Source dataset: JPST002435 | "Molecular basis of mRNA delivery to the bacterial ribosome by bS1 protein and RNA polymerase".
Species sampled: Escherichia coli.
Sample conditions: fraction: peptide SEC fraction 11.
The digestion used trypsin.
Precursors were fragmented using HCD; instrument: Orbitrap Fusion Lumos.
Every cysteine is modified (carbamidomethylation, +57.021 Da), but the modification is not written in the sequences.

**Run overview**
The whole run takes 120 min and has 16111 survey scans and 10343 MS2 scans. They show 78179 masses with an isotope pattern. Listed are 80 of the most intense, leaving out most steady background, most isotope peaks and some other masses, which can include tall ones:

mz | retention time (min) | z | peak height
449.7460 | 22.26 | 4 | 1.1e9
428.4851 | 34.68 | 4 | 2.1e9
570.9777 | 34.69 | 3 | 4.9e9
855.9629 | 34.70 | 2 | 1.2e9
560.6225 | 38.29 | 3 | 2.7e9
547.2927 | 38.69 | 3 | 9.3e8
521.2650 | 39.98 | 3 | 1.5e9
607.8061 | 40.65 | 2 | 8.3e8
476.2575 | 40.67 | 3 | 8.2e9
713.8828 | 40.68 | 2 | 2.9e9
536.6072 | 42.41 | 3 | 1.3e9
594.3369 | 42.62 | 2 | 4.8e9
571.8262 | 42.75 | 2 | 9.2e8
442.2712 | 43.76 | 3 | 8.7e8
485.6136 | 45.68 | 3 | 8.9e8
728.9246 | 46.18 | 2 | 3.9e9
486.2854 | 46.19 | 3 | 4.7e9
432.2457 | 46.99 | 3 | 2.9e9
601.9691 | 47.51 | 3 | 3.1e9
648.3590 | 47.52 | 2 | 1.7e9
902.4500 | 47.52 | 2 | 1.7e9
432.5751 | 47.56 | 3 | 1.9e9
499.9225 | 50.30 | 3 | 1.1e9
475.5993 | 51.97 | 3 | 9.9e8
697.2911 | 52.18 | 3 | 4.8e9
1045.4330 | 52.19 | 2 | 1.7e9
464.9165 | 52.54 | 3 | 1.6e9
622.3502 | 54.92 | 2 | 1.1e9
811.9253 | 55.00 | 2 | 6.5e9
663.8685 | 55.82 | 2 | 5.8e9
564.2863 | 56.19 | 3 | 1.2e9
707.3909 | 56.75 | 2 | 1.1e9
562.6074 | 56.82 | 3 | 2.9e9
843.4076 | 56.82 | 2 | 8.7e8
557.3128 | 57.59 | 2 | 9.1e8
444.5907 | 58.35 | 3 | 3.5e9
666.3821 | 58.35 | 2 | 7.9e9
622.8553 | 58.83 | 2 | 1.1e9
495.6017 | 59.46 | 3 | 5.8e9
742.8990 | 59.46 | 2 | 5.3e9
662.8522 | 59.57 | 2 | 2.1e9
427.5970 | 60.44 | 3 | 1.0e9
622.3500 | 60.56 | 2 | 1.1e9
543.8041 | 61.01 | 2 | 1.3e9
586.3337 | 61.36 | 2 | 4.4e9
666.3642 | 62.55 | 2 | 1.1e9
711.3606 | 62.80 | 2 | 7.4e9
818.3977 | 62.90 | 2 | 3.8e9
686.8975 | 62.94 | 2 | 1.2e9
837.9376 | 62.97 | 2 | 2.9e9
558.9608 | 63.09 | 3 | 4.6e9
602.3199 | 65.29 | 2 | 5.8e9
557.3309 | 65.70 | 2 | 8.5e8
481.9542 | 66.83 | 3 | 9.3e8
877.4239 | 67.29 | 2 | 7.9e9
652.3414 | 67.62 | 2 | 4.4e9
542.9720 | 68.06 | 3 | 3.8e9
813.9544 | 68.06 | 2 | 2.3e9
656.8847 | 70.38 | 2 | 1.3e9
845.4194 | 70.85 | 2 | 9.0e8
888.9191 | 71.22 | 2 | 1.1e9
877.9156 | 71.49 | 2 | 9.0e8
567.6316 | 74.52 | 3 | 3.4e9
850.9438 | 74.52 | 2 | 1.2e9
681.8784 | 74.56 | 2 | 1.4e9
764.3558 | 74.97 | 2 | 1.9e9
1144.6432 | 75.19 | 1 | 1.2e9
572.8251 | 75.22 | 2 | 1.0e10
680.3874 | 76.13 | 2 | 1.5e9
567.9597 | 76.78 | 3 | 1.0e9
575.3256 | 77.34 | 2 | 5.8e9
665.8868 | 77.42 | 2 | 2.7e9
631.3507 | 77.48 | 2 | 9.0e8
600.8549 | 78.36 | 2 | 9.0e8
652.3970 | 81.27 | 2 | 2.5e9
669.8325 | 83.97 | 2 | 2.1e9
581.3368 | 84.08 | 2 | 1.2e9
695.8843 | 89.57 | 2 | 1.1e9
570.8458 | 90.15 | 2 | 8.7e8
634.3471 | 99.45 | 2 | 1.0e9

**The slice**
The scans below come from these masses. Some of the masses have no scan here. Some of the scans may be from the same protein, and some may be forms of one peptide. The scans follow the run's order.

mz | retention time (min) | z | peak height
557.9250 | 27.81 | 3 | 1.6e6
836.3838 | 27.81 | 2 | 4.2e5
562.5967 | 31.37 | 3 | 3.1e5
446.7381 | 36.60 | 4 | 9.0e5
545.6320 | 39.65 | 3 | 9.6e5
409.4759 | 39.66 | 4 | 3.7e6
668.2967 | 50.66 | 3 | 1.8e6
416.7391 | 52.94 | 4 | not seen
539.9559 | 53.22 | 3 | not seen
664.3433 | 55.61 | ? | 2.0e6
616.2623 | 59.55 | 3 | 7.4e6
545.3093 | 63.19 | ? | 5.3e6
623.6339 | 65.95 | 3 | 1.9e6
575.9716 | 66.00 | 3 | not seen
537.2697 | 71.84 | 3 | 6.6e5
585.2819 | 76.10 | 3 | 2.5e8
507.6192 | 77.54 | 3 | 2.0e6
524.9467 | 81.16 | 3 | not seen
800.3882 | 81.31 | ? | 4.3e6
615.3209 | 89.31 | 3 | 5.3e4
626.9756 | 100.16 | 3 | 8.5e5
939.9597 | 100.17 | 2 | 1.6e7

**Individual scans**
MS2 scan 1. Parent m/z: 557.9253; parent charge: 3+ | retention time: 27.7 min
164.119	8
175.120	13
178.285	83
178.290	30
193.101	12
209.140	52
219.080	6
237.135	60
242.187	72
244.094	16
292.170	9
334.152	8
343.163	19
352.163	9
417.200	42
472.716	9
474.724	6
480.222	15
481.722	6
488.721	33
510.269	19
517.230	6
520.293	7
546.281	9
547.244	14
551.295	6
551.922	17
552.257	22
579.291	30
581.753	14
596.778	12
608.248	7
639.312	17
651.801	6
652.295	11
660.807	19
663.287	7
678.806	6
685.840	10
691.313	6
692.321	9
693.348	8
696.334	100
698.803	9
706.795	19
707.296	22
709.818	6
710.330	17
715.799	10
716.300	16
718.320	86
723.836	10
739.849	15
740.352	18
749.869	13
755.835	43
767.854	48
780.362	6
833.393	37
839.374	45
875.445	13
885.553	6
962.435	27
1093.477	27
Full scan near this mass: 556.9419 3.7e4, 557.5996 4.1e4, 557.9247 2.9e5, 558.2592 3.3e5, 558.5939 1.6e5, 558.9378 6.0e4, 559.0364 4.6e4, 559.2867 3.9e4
Marked peaks: y1 175.120, a2 209.140, b2 237.135, int DQ 244.094, b3-H2O 334.152, int VDQ 343.163, b3 352.163, y7²⁺ 417.200, y8-H2O²⁺ 472.716, b4 480.222, y8²⁺ 481.722, b8²⁺ 488.721, y4 510.269, b9²⁺ 517.230, y9²⁺ 547.244, a5 551.295, parent-H2O³⁺ 551.922, parent-H2O³⁺ 13C 552.257, b5 579.291, b10²⁺ 581.753, y10²⁺ 596.778, y5 639.312, y11-H2O²⁺ 651.801, y11-NH3²⁺ 652.295, y11²⁺ 660.807, b11²⁺ 663.287, b6-H2O 692.321, y6 696.334, b12²⁺ 698.803, b6 710.330, y12²⁺ 718.320, y13²⁺ 767.854, y7 833.393, b7 839.374, y8 962.435, y9 1093.477
Top hit: HVDQVMEHGEYATR
Match confidence: 0.99
Not ruled out: none
Protein: Transcription-repair-coupling factor (mfd, P30958)

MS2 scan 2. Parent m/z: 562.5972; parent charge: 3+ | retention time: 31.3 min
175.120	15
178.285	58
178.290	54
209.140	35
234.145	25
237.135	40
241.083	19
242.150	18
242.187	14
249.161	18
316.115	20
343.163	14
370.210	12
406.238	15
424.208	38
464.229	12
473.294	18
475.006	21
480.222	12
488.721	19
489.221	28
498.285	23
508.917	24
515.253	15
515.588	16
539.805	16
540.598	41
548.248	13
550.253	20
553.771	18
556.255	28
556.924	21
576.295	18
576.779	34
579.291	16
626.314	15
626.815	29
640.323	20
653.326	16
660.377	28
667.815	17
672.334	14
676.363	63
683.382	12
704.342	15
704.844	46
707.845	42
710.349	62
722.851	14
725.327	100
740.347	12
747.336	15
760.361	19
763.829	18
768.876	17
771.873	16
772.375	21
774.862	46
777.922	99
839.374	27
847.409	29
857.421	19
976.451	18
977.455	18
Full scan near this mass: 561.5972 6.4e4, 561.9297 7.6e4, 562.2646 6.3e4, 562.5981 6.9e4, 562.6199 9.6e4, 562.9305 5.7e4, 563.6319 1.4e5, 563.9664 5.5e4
Relative to scan 1, this peptide measures about 14.02 Da heavier. Shared peaks include that scan's b2, b4, b5, b7, b8²⁺ and y1. Shifted by that mass, divided by the ion's charge: scan 1's y5 to 653.326, y6 to 710.349, y7 to 847.409, y7²⁺ to 424.208, y8 to 976.451.
Marked peaks: y1 175.120, a2 209.140, b2 237.135, int VDQ 343.163, y7²⁺ 424.208, b4 480.222, b8²⁺ 488.721, parent-NH3³⁺ 556.924, b5 579.291, y5 653.326, y11²⁺ 667.815, y6 710.349, y12²⁺ 725.327, b13-H2O²⁺ 747.336, y13²⁺ 774.862, b7 839.374, y7 847.409, y8 976.451, y8 13C 977.455
Top hit: HVDQVMEHGE[Methyl]YATR
Match confidence: 0.85
Not ruled out: none
Protein: Transcription-repair-coupling factor (mfd, P30958)

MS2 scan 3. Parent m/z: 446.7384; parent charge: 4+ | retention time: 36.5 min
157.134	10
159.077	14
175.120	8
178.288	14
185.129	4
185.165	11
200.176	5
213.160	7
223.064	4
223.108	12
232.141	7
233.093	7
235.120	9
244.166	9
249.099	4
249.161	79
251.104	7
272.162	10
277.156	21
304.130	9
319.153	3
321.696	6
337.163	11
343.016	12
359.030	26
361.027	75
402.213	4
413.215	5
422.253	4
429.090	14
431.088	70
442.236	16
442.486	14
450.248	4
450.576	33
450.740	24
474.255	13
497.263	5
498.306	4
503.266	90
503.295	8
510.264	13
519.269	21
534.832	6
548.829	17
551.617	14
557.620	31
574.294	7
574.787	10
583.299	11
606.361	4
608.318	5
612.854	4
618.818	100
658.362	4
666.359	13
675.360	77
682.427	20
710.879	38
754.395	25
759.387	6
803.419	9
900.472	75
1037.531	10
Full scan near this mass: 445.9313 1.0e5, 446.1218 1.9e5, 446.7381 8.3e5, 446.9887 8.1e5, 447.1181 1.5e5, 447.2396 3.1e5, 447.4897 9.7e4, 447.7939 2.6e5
Marked peaks: int AI-CO 157.134, int SA 159.077, y1 175.120, int AI 185.129, int YS-CO 223.108, int YS-H2O 233.093, int HP 235.120, a2 249.161, int YS 251.104, int SAI 272.162, b2 277.156, int AQH 337.163, y6²⁺ 402.213, parent-H2O⁴⁺ 442.236, parent-NH3⁴⁺ 442.486, int IAQH 450.248, y11³⁺ 450.576, y7²⁺ 450.740, y12³⁺ 474.255, y13³⁺ 503.266, y4 503.295, y8-H2O²⁺ 510.264, y8²⁺ 519.269, y14³⁺ 557.620, y9-H2O²⁺ 574.294, y9-NH3²⁺ 574.787, y9²⁺ 583.299, y10²⁺ 618.818, y5 666.359, y11²⁺ 675.360, y12²⁺ 710.879, y13²⁺ 754.395, y6 803.419, y7 900.472, y8 1037.531
Top hit: LYSAIAQHPHYNTIR
Match confidence: 0.99
Not ruled out: none
Protein: Protein YdcF (ydcF, P34209)

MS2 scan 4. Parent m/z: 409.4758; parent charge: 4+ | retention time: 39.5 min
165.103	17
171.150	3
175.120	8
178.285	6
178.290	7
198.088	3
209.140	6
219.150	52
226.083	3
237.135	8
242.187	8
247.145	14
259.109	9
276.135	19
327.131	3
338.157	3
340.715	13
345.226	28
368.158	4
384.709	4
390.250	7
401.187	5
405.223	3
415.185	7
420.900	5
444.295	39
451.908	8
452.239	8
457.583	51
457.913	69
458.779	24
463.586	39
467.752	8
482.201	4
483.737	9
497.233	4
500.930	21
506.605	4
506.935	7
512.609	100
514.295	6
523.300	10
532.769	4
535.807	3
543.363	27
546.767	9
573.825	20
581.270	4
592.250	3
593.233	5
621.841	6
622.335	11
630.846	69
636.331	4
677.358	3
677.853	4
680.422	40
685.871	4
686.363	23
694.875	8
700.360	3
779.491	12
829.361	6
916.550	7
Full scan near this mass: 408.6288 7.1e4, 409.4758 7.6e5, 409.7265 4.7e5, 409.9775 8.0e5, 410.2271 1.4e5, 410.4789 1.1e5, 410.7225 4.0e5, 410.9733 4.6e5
Marked peaks: y1 175.120, int HV-CO 209.140, a2 219.150, int HV 237.135, b2 247.145, int FQ 276.135, y6²⁺ 340.715, y3 345.226, int TEH 368.158, y13⁴⁺ 384.709, y7²⁺ 390.250, parent-NH3⁴⁺ 405.223, y11³⁺ 420.900, y4 444.295, y8²⁺ 458.779, y12³⁺ 463.586, int NTEH 482.201, y13³⁺ 512.609, y9-H2O²⁺ 514.295, y9²⁺ 523.300, y5 543.363, b9²⁺ 546.767, y10²⁺ 573.825, y11-H2O²⁺ 621.841, y11-NH3²⁺ 622.335, y11²⁺ 630.846, y6 680.422, y12-H2O²⁺ 685.871, y12-NH3²⁺ 686.363, y12²⁺ 694.875, y7 779.491, y8 916.550
Top hit: VFQNTEHVHVVGLR
Match confidence: 0.99
Not ruled out: none
Protein: Chromosome partition protein MukB (mukB, Q8XDG0)

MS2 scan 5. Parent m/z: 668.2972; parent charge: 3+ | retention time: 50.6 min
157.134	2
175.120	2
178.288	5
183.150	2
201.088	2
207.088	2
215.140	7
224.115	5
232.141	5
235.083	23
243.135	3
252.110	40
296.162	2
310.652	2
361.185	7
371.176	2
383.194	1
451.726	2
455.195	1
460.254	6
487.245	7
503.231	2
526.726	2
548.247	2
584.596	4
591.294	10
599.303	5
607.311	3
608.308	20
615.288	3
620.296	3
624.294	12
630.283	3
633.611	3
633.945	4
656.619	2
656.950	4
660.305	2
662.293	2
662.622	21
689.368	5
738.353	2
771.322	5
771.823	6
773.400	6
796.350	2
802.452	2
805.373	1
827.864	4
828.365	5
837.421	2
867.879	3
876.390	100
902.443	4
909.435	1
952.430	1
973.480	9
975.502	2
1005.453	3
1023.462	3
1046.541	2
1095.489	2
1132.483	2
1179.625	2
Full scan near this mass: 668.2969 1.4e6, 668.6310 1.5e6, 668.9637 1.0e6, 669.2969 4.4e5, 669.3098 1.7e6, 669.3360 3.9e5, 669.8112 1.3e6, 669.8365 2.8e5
Marked peaks: y1 175.120, a2 224.115, b2-NH3 235.083, b2 252.110, y4²⁺ 310.652, int PIC 371.176, y7²⁺ 526.726, y13³⁺ 584.596, y4 620.296, y14³⁺ 630.283, parent-H2O³⁺ 662.293, parent-NH3³⁺ 662.622, y11²⁺ 771.322, y11²⁺ 13C 771.823, b7-NH3 805.373, y12²⁺ 827.864, y12²⁺ 13C 828.365, y13-NH3²⁺ 867.879, y13²⁺ 876.390
Top hit: NHPICVTEWMDECRR
Match confidence: 0.90
Not ruled out: none
Protein: Phage recombination protein Bet (ECs_1175, A0A0H3JHA6)

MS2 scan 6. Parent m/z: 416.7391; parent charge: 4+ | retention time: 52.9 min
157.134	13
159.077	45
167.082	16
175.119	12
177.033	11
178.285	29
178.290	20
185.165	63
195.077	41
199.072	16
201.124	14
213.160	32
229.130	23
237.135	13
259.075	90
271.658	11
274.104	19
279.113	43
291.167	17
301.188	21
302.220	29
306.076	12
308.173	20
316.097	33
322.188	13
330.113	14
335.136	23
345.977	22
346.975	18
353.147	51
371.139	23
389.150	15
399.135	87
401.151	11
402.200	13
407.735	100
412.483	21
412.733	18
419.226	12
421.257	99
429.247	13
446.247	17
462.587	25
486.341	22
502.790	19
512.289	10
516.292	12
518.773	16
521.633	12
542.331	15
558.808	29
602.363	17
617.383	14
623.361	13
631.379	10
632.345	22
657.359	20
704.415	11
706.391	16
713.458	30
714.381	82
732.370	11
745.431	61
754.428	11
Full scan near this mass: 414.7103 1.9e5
Marked peaks: y3 291.167, y4-NH3 402.200, parent-NH3⁴⁺ 412.483, parent-NH3⁴⁺ 13C 412.733, y4 419.226, b8²⁺ 446.247, b9²⁺ 502.790, y14³⁺ 521.633, b11²⁺ 623.361, b7 754.428
Top hit: TFHALALHIIQQGSK
Match confidence: 0.90
Not ruled out: none
Protein: DNA helicase IV (helD, P15038)

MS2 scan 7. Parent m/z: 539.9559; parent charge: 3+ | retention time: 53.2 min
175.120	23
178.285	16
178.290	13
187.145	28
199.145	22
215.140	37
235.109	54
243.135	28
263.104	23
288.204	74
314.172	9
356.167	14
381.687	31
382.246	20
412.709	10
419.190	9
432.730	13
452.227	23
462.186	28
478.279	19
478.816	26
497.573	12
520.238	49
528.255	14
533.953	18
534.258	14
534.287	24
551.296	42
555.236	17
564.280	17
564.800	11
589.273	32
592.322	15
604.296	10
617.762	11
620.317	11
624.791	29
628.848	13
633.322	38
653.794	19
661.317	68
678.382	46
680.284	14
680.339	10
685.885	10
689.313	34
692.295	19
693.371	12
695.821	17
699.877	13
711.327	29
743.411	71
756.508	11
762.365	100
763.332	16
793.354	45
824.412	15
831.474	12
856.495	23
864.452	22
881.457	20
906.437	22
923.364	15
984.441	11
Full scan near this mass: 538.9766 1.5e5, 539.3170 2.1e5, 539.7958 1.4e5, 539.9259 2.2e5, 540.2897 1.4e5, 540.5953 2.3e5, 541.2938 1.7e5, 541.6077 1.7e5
Marked peaks: a2 235.109, b2 263.104, y7²⁺ 381.687, int VKPG 382.246, parent-H2O³⁺ 533.953, parent-H2O³⁺ 13C 534.287, y11²⁺ 564.800, y5 604.296, y12²⁺ 628.848, y6 661.317, y13²⁺ 678.382, b7 743.411, y7 762.365, b8 856.495
Top hit: DFVKPGVITGDDVQK
Match confidence: 0.99
Not ruled out: none
Protein: Fructose-bisphosphate aldolase class 2 (fbaA, P0AB72)

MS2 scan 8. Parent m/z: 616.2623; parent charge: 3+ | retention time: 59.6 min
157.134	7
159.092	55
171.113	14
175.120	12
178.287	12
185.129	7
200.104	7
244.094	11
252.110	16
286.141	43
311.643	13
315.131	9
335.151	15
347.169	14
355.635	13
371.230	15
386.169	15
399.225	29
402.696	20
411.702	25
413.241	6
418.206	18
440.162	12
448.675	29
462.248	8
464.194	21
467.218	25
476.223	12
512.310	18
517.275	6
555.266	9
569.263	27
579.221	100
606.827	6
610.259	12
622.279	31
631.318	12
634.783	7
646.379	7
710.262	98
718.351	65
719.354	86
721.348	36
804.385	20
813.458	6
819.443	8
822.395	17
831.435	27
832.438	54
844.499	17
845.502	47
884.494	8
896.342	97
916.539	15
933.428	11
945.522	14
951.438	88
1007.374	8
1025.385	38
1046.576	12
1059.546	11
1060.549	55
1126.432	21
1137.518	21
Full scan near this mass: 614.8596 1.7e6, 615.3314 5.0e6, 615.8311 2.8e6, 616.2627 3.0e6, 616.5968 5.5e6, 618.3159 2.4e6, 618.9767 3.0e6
Relative to scan 5, this peptide measures about 156.10 Da lighter. Shared peaks include scan 5's b2 and y1. Moved by the same mass, divided by the ion's charge: scan 5's y4 to 464.194 (y3 here), y7²⁺ to 448.675 (y6²⁺ here).
Marked peaks: imm W 159.092, y1 175.120, b2 252.110, b5²⁺ 311.643, y2 335.151, y5²⁺ 355.635, b7-H2O²⁺ 402.696, b7²⁺ 411.702, y6-NH3²⁺ 440.162, y6²⁺ 448.675, b4 462.248, y3 464.194, b8-H2O²⁺ 467.218, b8²⁺ 476.223, b9²⁺ 569.263, y4 579.221, parent-H2O³⁺ 610.259, b5 622.279, b10²⁺ 634.783, y5 710.262, b6 721.348, b7-H2O 804.385, b7 822.395, y6 896.342, b8-H2O 933.428, b8 951.438, y7-H2O 1007.374, y7 1025.385, y8 1126.432, b9 1137.518
Top hit: NHPICVTEWMDECR
Match confidence: 0.99
Not ruled out: none
Protein: Phage recombination protein Bet (ECs_1175, A0A0H3JHA6)

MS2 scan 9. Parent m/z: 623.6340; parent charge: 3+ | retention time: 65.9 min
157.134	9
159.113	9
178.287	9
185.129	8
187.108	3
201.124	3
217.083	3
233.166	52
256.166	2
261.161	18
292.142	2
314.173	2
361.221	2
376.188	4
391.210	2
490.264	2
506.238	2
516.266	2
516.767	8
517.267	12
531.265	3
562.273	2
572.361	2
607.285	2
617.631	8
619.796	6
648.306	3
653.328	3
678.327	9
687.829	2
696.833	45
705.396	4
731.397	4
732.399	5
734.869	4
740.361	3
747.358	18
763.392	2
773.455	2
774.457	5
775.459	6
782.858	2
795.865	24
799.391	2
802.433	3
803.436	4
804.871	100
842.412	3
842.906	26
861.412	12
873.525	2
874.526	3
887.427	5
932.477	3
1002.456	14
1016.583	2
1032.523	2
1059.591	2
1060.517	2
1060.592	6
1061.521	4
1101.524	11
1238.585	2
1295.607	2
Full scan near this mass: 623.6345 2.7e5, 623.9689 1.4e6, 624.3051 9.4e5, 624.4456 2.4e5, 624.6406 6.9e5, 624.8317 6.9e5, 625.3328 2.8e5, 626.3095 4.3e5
Marked peaks: int VS-CO 159.113, int VS 187.108, int DT 217.083, a2 233.166, b2 261.161, int PGH 292.142, y3 361.221, b3 376.188, int PGHV 391.210, y4 490.264, int PGHVD 506.238, parent-H2O³⁺ 617.631, y10²⁺ 619.796, y11²⁺ 648.306, y5 653.328, y12-H2O²⁺ 687.829, y12²⁺ 696.833, y6 740.361, y13²⁺ 747.358, y14-H2O²⁺ 795.865, y14²⁺ 804.871, y15²⁺ 861.412, y7 887.427, y8 1002.456, y9 1101.524, y10 1238.585, y11 1295.607
Top hit: FIDTPGHVDFSYEVSR
Match confidence: 0.99
Not ruled out: none
Protein: Elongation factor 4 (lepA, P60787)

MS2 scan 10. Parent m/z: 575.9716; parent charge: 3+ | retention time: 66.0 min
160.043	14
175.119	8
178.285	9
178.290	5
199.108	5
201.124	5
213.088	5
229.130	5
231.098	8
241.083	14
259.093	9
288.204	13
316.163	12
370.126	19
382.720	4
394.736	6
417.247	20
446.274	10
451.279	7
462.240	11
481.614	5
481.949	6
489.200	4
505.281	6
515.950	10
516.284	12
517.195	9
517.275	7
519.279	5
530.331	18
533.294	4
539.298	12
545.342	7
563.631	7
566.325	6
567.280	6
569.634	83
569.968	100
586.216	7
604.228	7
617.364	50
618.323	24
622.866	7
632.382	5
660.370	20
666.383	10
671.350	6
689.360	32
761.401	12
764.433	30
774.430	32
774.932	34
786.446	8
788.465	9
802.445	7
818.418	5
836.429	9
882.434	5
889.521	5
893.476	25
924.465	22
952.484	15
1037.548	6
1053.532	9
Marked peaks: y1 175.119, y2 288.204, y4 517.275, b8²⁺ 519.279, parent-H2O³⁺ 569.968, y5 618.323, y6-H2O 671.350, y6 689.360, b6 761.401, y7 802.445, b7 924.465, b8 1037.548
Top hit: IAHYIYYLATDNIR
Match confidence: 0.99
Not ruled out: none
Protein: Uncharacterized protein YcgX (ycgX, P75988)

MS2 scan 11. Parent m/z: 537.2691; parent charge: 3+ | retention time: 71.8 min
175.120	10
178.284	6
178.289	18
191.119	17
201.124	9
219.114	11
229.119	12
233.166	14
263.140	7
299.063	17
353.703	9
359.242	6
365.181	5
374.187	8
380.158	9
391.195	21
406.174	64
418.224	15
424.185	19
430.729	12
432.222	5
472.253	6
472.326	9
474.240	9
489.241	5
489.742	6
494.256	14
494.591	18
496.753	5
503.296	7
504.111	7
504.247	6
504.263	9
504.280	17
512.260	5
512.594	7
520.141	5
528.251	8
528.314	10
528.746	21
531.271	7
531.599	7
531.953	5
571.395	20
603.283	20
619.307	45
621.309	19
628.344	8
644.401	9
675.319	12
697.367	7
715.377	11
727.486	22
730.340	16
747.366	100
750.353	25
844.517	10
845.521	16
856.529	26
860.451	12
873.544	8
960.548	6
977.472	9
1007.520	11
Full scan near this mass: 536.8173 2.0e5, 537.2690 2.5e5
Marked peaks: y6-H2O²⁺ 365.181, y6²⁺ 374.187, y7²⁺ 430.729, y8²⁺ 512.260, parent-H2O³⁺ 531.271, parent-NH3³⁺ 531.599, y6-NH3 730.340, y6 747.366, b6 750.353, y7 860.451
Top hit: IAE[Methyl]QMYLDNKENK
Match confidence: 0.35
Not ruled out: none
Protein: DUF2773 domain-containing protein (ydbD, Q8XEA4), if the peptide is right

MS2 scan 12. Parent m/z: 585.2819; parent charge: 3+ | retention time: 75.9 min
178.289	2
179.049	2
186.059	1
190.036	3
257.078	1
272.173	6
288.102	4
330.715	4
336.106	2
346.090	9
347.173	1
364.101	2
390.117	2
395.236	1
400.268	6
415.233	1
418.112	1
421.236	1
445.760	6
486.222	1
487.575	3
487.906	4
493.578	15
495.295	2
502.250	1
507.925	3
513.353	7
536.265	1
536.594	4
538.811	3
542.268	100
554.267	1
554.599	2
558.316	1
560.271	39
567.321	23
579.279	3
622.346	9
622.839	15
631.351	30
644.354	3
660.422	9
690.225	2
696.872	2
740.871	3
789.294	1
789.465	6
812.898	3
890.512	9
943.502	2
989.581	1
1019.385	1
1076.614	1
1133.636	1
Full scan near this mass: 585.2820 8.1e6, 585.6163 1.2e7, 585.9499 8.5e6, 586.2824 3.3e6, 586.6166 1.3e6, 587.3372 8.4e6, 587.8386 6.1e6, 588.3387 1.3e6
Marked peaks: -
Top hit: none found

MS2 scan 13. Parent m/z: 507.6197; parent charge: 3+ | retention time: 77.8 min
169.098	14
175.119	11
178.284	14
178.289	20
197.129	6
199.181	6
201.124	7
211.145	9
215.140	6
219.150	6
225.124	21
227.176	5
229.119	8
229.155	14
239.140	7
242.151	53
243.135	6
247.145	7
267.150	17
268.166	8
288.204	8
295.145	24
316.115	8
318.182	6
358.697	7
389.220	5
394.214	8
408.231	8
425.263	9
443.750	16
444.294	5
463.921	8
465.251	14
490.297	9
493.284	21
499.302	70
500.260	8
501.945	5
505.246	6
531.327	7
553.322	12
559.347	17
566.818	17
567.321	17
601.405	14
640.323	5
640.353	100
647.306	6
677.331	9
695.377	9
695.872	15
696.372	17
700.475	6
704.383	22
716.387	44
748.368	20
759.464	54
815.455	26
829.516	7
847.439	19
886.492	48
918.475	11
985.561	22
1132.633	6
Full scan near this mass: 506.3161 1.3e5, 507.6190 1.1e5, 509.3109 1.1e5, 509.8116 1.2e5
Marked peaks: y1 175.119, int FV-CO 219.150, b2-NH3 225.124, b2 242.151, int FV 247.145, int FF-CO 267.150, y2 288.204, int FF 295.145, int FVA 318.182, y5²⁺ 358.697, b3 389.220, int FFV 394.214, y6²⁺ 408.231, y3 425.263, y7²⁺ 443.750, int FFVA 465.251, y8²⁺ 493.284, parent-NH3³⁺ 501.945, y4 553.322, y9²⁺ 566.818, y9²⁺ 13C 567.321, y10²⁺ 640.353, y11-NH3²⁺ 695.872, y11-NH3²⁺ 13C 696.372, y11²⁺ 704.383, y5 716.387, y6 815.455, y7 886.492, y8 985.561, y9 1132.633
Top hit: IQFFVAVYQHLR
Match confidence: 0.99
Not ruled out: none
Protein: Chromosome partition protein MukB (mukB, Q8XDG0)

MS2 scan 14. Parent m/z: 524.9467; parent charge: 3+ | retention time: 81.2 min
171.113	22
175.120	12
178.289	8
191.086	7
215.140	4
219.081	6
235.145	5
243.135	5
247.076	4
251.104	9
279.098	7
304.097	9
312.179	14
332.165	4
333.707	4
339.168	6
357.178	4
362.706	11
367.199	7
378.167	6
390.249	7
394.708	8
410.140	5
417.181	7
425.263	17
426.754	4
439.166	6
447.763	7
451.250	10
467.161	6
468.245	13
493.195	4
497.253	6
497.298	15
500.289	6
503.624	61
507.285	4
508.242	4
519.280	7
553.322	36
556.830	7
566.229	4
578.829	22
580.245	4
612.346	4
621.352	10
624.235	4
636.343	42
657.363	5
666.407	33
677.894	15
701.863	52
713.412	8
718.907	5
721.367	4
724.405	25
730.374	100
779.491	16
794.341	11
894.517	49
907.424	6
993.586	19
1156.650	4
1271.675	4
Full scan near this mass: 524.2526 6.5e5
Marked peaks: b2 171.113, y1 175.120, int MD-CO 219.081, int MD 247.076, int DY-CO 251.104, int DY 279.098, int GMD 304.097, y2 312.179, y5²⁺ 333.707, int DYV 378.167, y6²⁺ 390.249, int MDY 410.140, b4 417.181, y3 425.263, y7²⁺ 447.763, int GMDY 467.161, y11³⁺ 468.245, int DYVD 493.195, y8²⁺ 497.298, y4 553.322, y9²⁺ 578.829, b5 580.245, y10²⁺ 636.343, y5 666.407, y11²⁺ 701.863, y12-H2O²⁺ 721.367, y12²⁺ 730.374, y6 779.491, b7 794.341, y7 894.517, b8 907.424, y8 993.586, y9 1156.650, y10 1271.675
Top hit: LGMDYVDILQIHR
Match confidence: 0.99
Not ruled out: none
Protein: 1-deoxyxylulose-5-phosphate synthase YajO (yajO, P77735)

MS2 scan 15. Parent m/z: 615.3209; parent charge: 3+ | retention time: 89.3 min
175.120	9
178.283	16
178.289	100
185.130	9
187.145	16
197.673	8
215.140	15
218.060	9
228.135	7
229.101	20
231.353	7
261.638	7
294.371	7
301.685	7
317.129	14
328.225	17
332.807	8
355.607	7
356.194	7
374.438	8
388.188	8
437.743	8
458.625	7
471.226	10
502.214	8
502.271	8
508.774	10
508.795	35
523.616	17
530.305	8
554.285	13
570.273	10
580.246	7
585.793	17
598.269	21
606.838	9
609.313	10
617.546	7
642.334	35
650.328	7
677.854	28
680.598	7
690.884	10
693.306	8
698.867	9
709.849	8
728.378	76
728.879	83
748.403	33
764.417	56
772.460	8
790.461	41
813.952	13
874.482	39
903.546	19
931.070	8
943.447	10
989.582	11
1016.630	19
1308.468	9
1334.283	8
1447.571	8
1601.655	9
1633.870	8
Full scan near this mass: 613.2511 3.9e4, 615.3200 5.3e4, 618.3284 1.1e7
Marked peaks: y1 175.120, b2 218.060, b3 317.129, parent-H2O³⁺ 609.313, y11²⁺ 690.884, y6 748.403, y12²⁺ 764.417, y13²⁺ 813.952, y8 989.582
Top hit: CGVFDYLIKPIAYER
Match confidence: 0.90
Not ruled out: none
Protein: Transcriptional regulatory protein DpiA (dpiA, P0AEF6)

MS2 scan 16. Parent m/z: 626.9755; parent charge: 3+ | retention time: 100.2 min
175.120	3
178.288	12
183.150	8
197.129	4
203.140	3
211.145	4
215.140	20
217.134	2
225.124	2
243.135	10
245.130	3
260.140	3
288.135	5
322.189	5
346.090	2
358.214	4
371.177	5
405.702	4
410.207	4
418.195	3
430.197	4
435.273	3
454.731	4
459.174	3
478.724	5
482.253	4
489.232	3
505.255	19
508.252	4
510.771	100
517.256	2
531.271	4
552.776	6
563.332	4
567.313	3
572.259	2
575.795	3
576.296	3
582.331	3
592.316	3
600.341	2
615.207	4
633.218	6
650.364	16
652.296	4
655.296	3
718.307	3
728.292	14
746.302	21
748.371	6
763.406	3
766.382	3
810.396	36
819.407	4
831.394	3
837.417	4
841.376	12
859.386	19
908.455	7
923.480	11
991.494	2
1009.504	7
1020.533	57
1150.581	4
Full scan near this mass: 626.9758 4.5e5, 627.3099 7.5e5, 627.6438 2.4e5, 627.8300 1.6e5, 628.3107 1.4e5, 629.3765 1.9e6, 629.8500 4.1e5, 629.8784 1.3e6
Marked peaks: y1 175.120, int LP-CO 183.150, int LP 211.145, a2 260.140, b2 288.135, y2 322.189, int DDD 346.090, int PLC 371.177, y6²⁺ 405.702, y3 435.273, int DDDL 459.174, y8²⁺ 510.771, y4 563.332, y9²⁺ 567.313, b5-H2O 615.207, b5 633.218, y5 650.364, a6 718.307, b6-H2O 728.292, b6 746.302, y6 810.396, a7 831.394, b7-H2O 841.376, b7 859.386, y7 923.480, y8 1020.533
Top hit: TWDDDLLPLCSQIFR
Match confidence: 0.99
Not ruled out: none
Protein: Phage recombination protein Bet (ECs_1175, A0A0H3JHA6)

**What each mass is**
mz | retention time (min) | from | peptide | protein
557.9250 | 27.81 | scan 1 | HVDQVMEHGEYATR | mfd
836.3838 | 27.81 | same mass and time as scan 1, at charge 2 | HVDQVMEHGEYATR | mfd
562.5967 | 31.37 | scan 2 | HVDQVMEHGE[Methyl]YATR | mfd
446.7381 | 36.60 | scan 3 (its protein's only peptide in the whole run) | LYSAIAQHPHYNTIR | ydcF (rests on one peptide)
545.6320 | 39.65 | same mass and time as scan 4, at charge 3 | VFQNTEHVHVVGLR | mukB
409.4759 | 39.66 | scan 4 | VFQNTEHVHVVGLR | mukB
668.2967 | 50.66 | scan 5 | NHPICVTEWMDECRR | Phage recombination protein Bet (A0A0H3JHA6)
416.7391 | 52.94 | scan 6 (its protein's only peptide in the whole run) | TFHALALHIIQQGSK | helD (rests on one peptide)
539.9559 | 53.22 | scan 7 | DFVKPGVITGDDVQK | fbaA
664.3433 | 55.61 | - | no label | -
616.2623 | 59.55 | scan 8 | NHPICVTEWMDECR | Phage recombination protein Bet (A0A0H3JHA6)
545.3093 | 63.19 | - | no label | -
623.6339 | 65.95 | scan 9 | FIDTPGHVDFSYEVSR | lepA
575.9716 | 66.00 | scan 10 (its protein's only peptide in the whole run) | IAHYIYYLATDNIR | ycgX (rests on one peptide)
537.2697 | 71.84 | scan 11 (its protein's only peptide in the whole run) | IAE[Methyl]QMYLDNKENK (only a guess) | ydbD, if the peptide is right (rests on one peptide)
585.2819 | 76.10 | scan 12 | no label | -
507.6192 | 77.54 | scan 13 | IQFFVAVYQHLR | mukB
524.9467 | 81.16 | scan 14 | LGMDYVDILQIHR | yajO
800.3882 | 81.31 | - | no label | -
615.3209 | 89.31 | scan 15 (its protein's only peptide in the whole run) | CGVFDYLIKPIAYER | dpiA (rests on one peptide)
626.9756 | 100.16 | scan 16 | TWDDDLLPLCSQIFR | Phage recombination protein Bet (A0A0H3JHA6)
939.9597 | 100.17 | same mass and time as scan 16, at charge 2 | TWDDDLLPLCSQIFR | Phage recombination protein Bet (A0A0H3JHA6)

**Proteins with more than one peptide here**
- Scans 4 and 13: 2 peptides of Chromosome partition protein MukB (mukB, Q8XDG0). These scans cover residues 1184-1195 and 1452-1465 of its 1486 residues.
- Scans 5, 8 and 16: 3 peptides of Phage recombination protein Bet (ECs_1175, A0A0H3JHA6). These scans cover residues 114-128 and 215-229 of its 261 residues.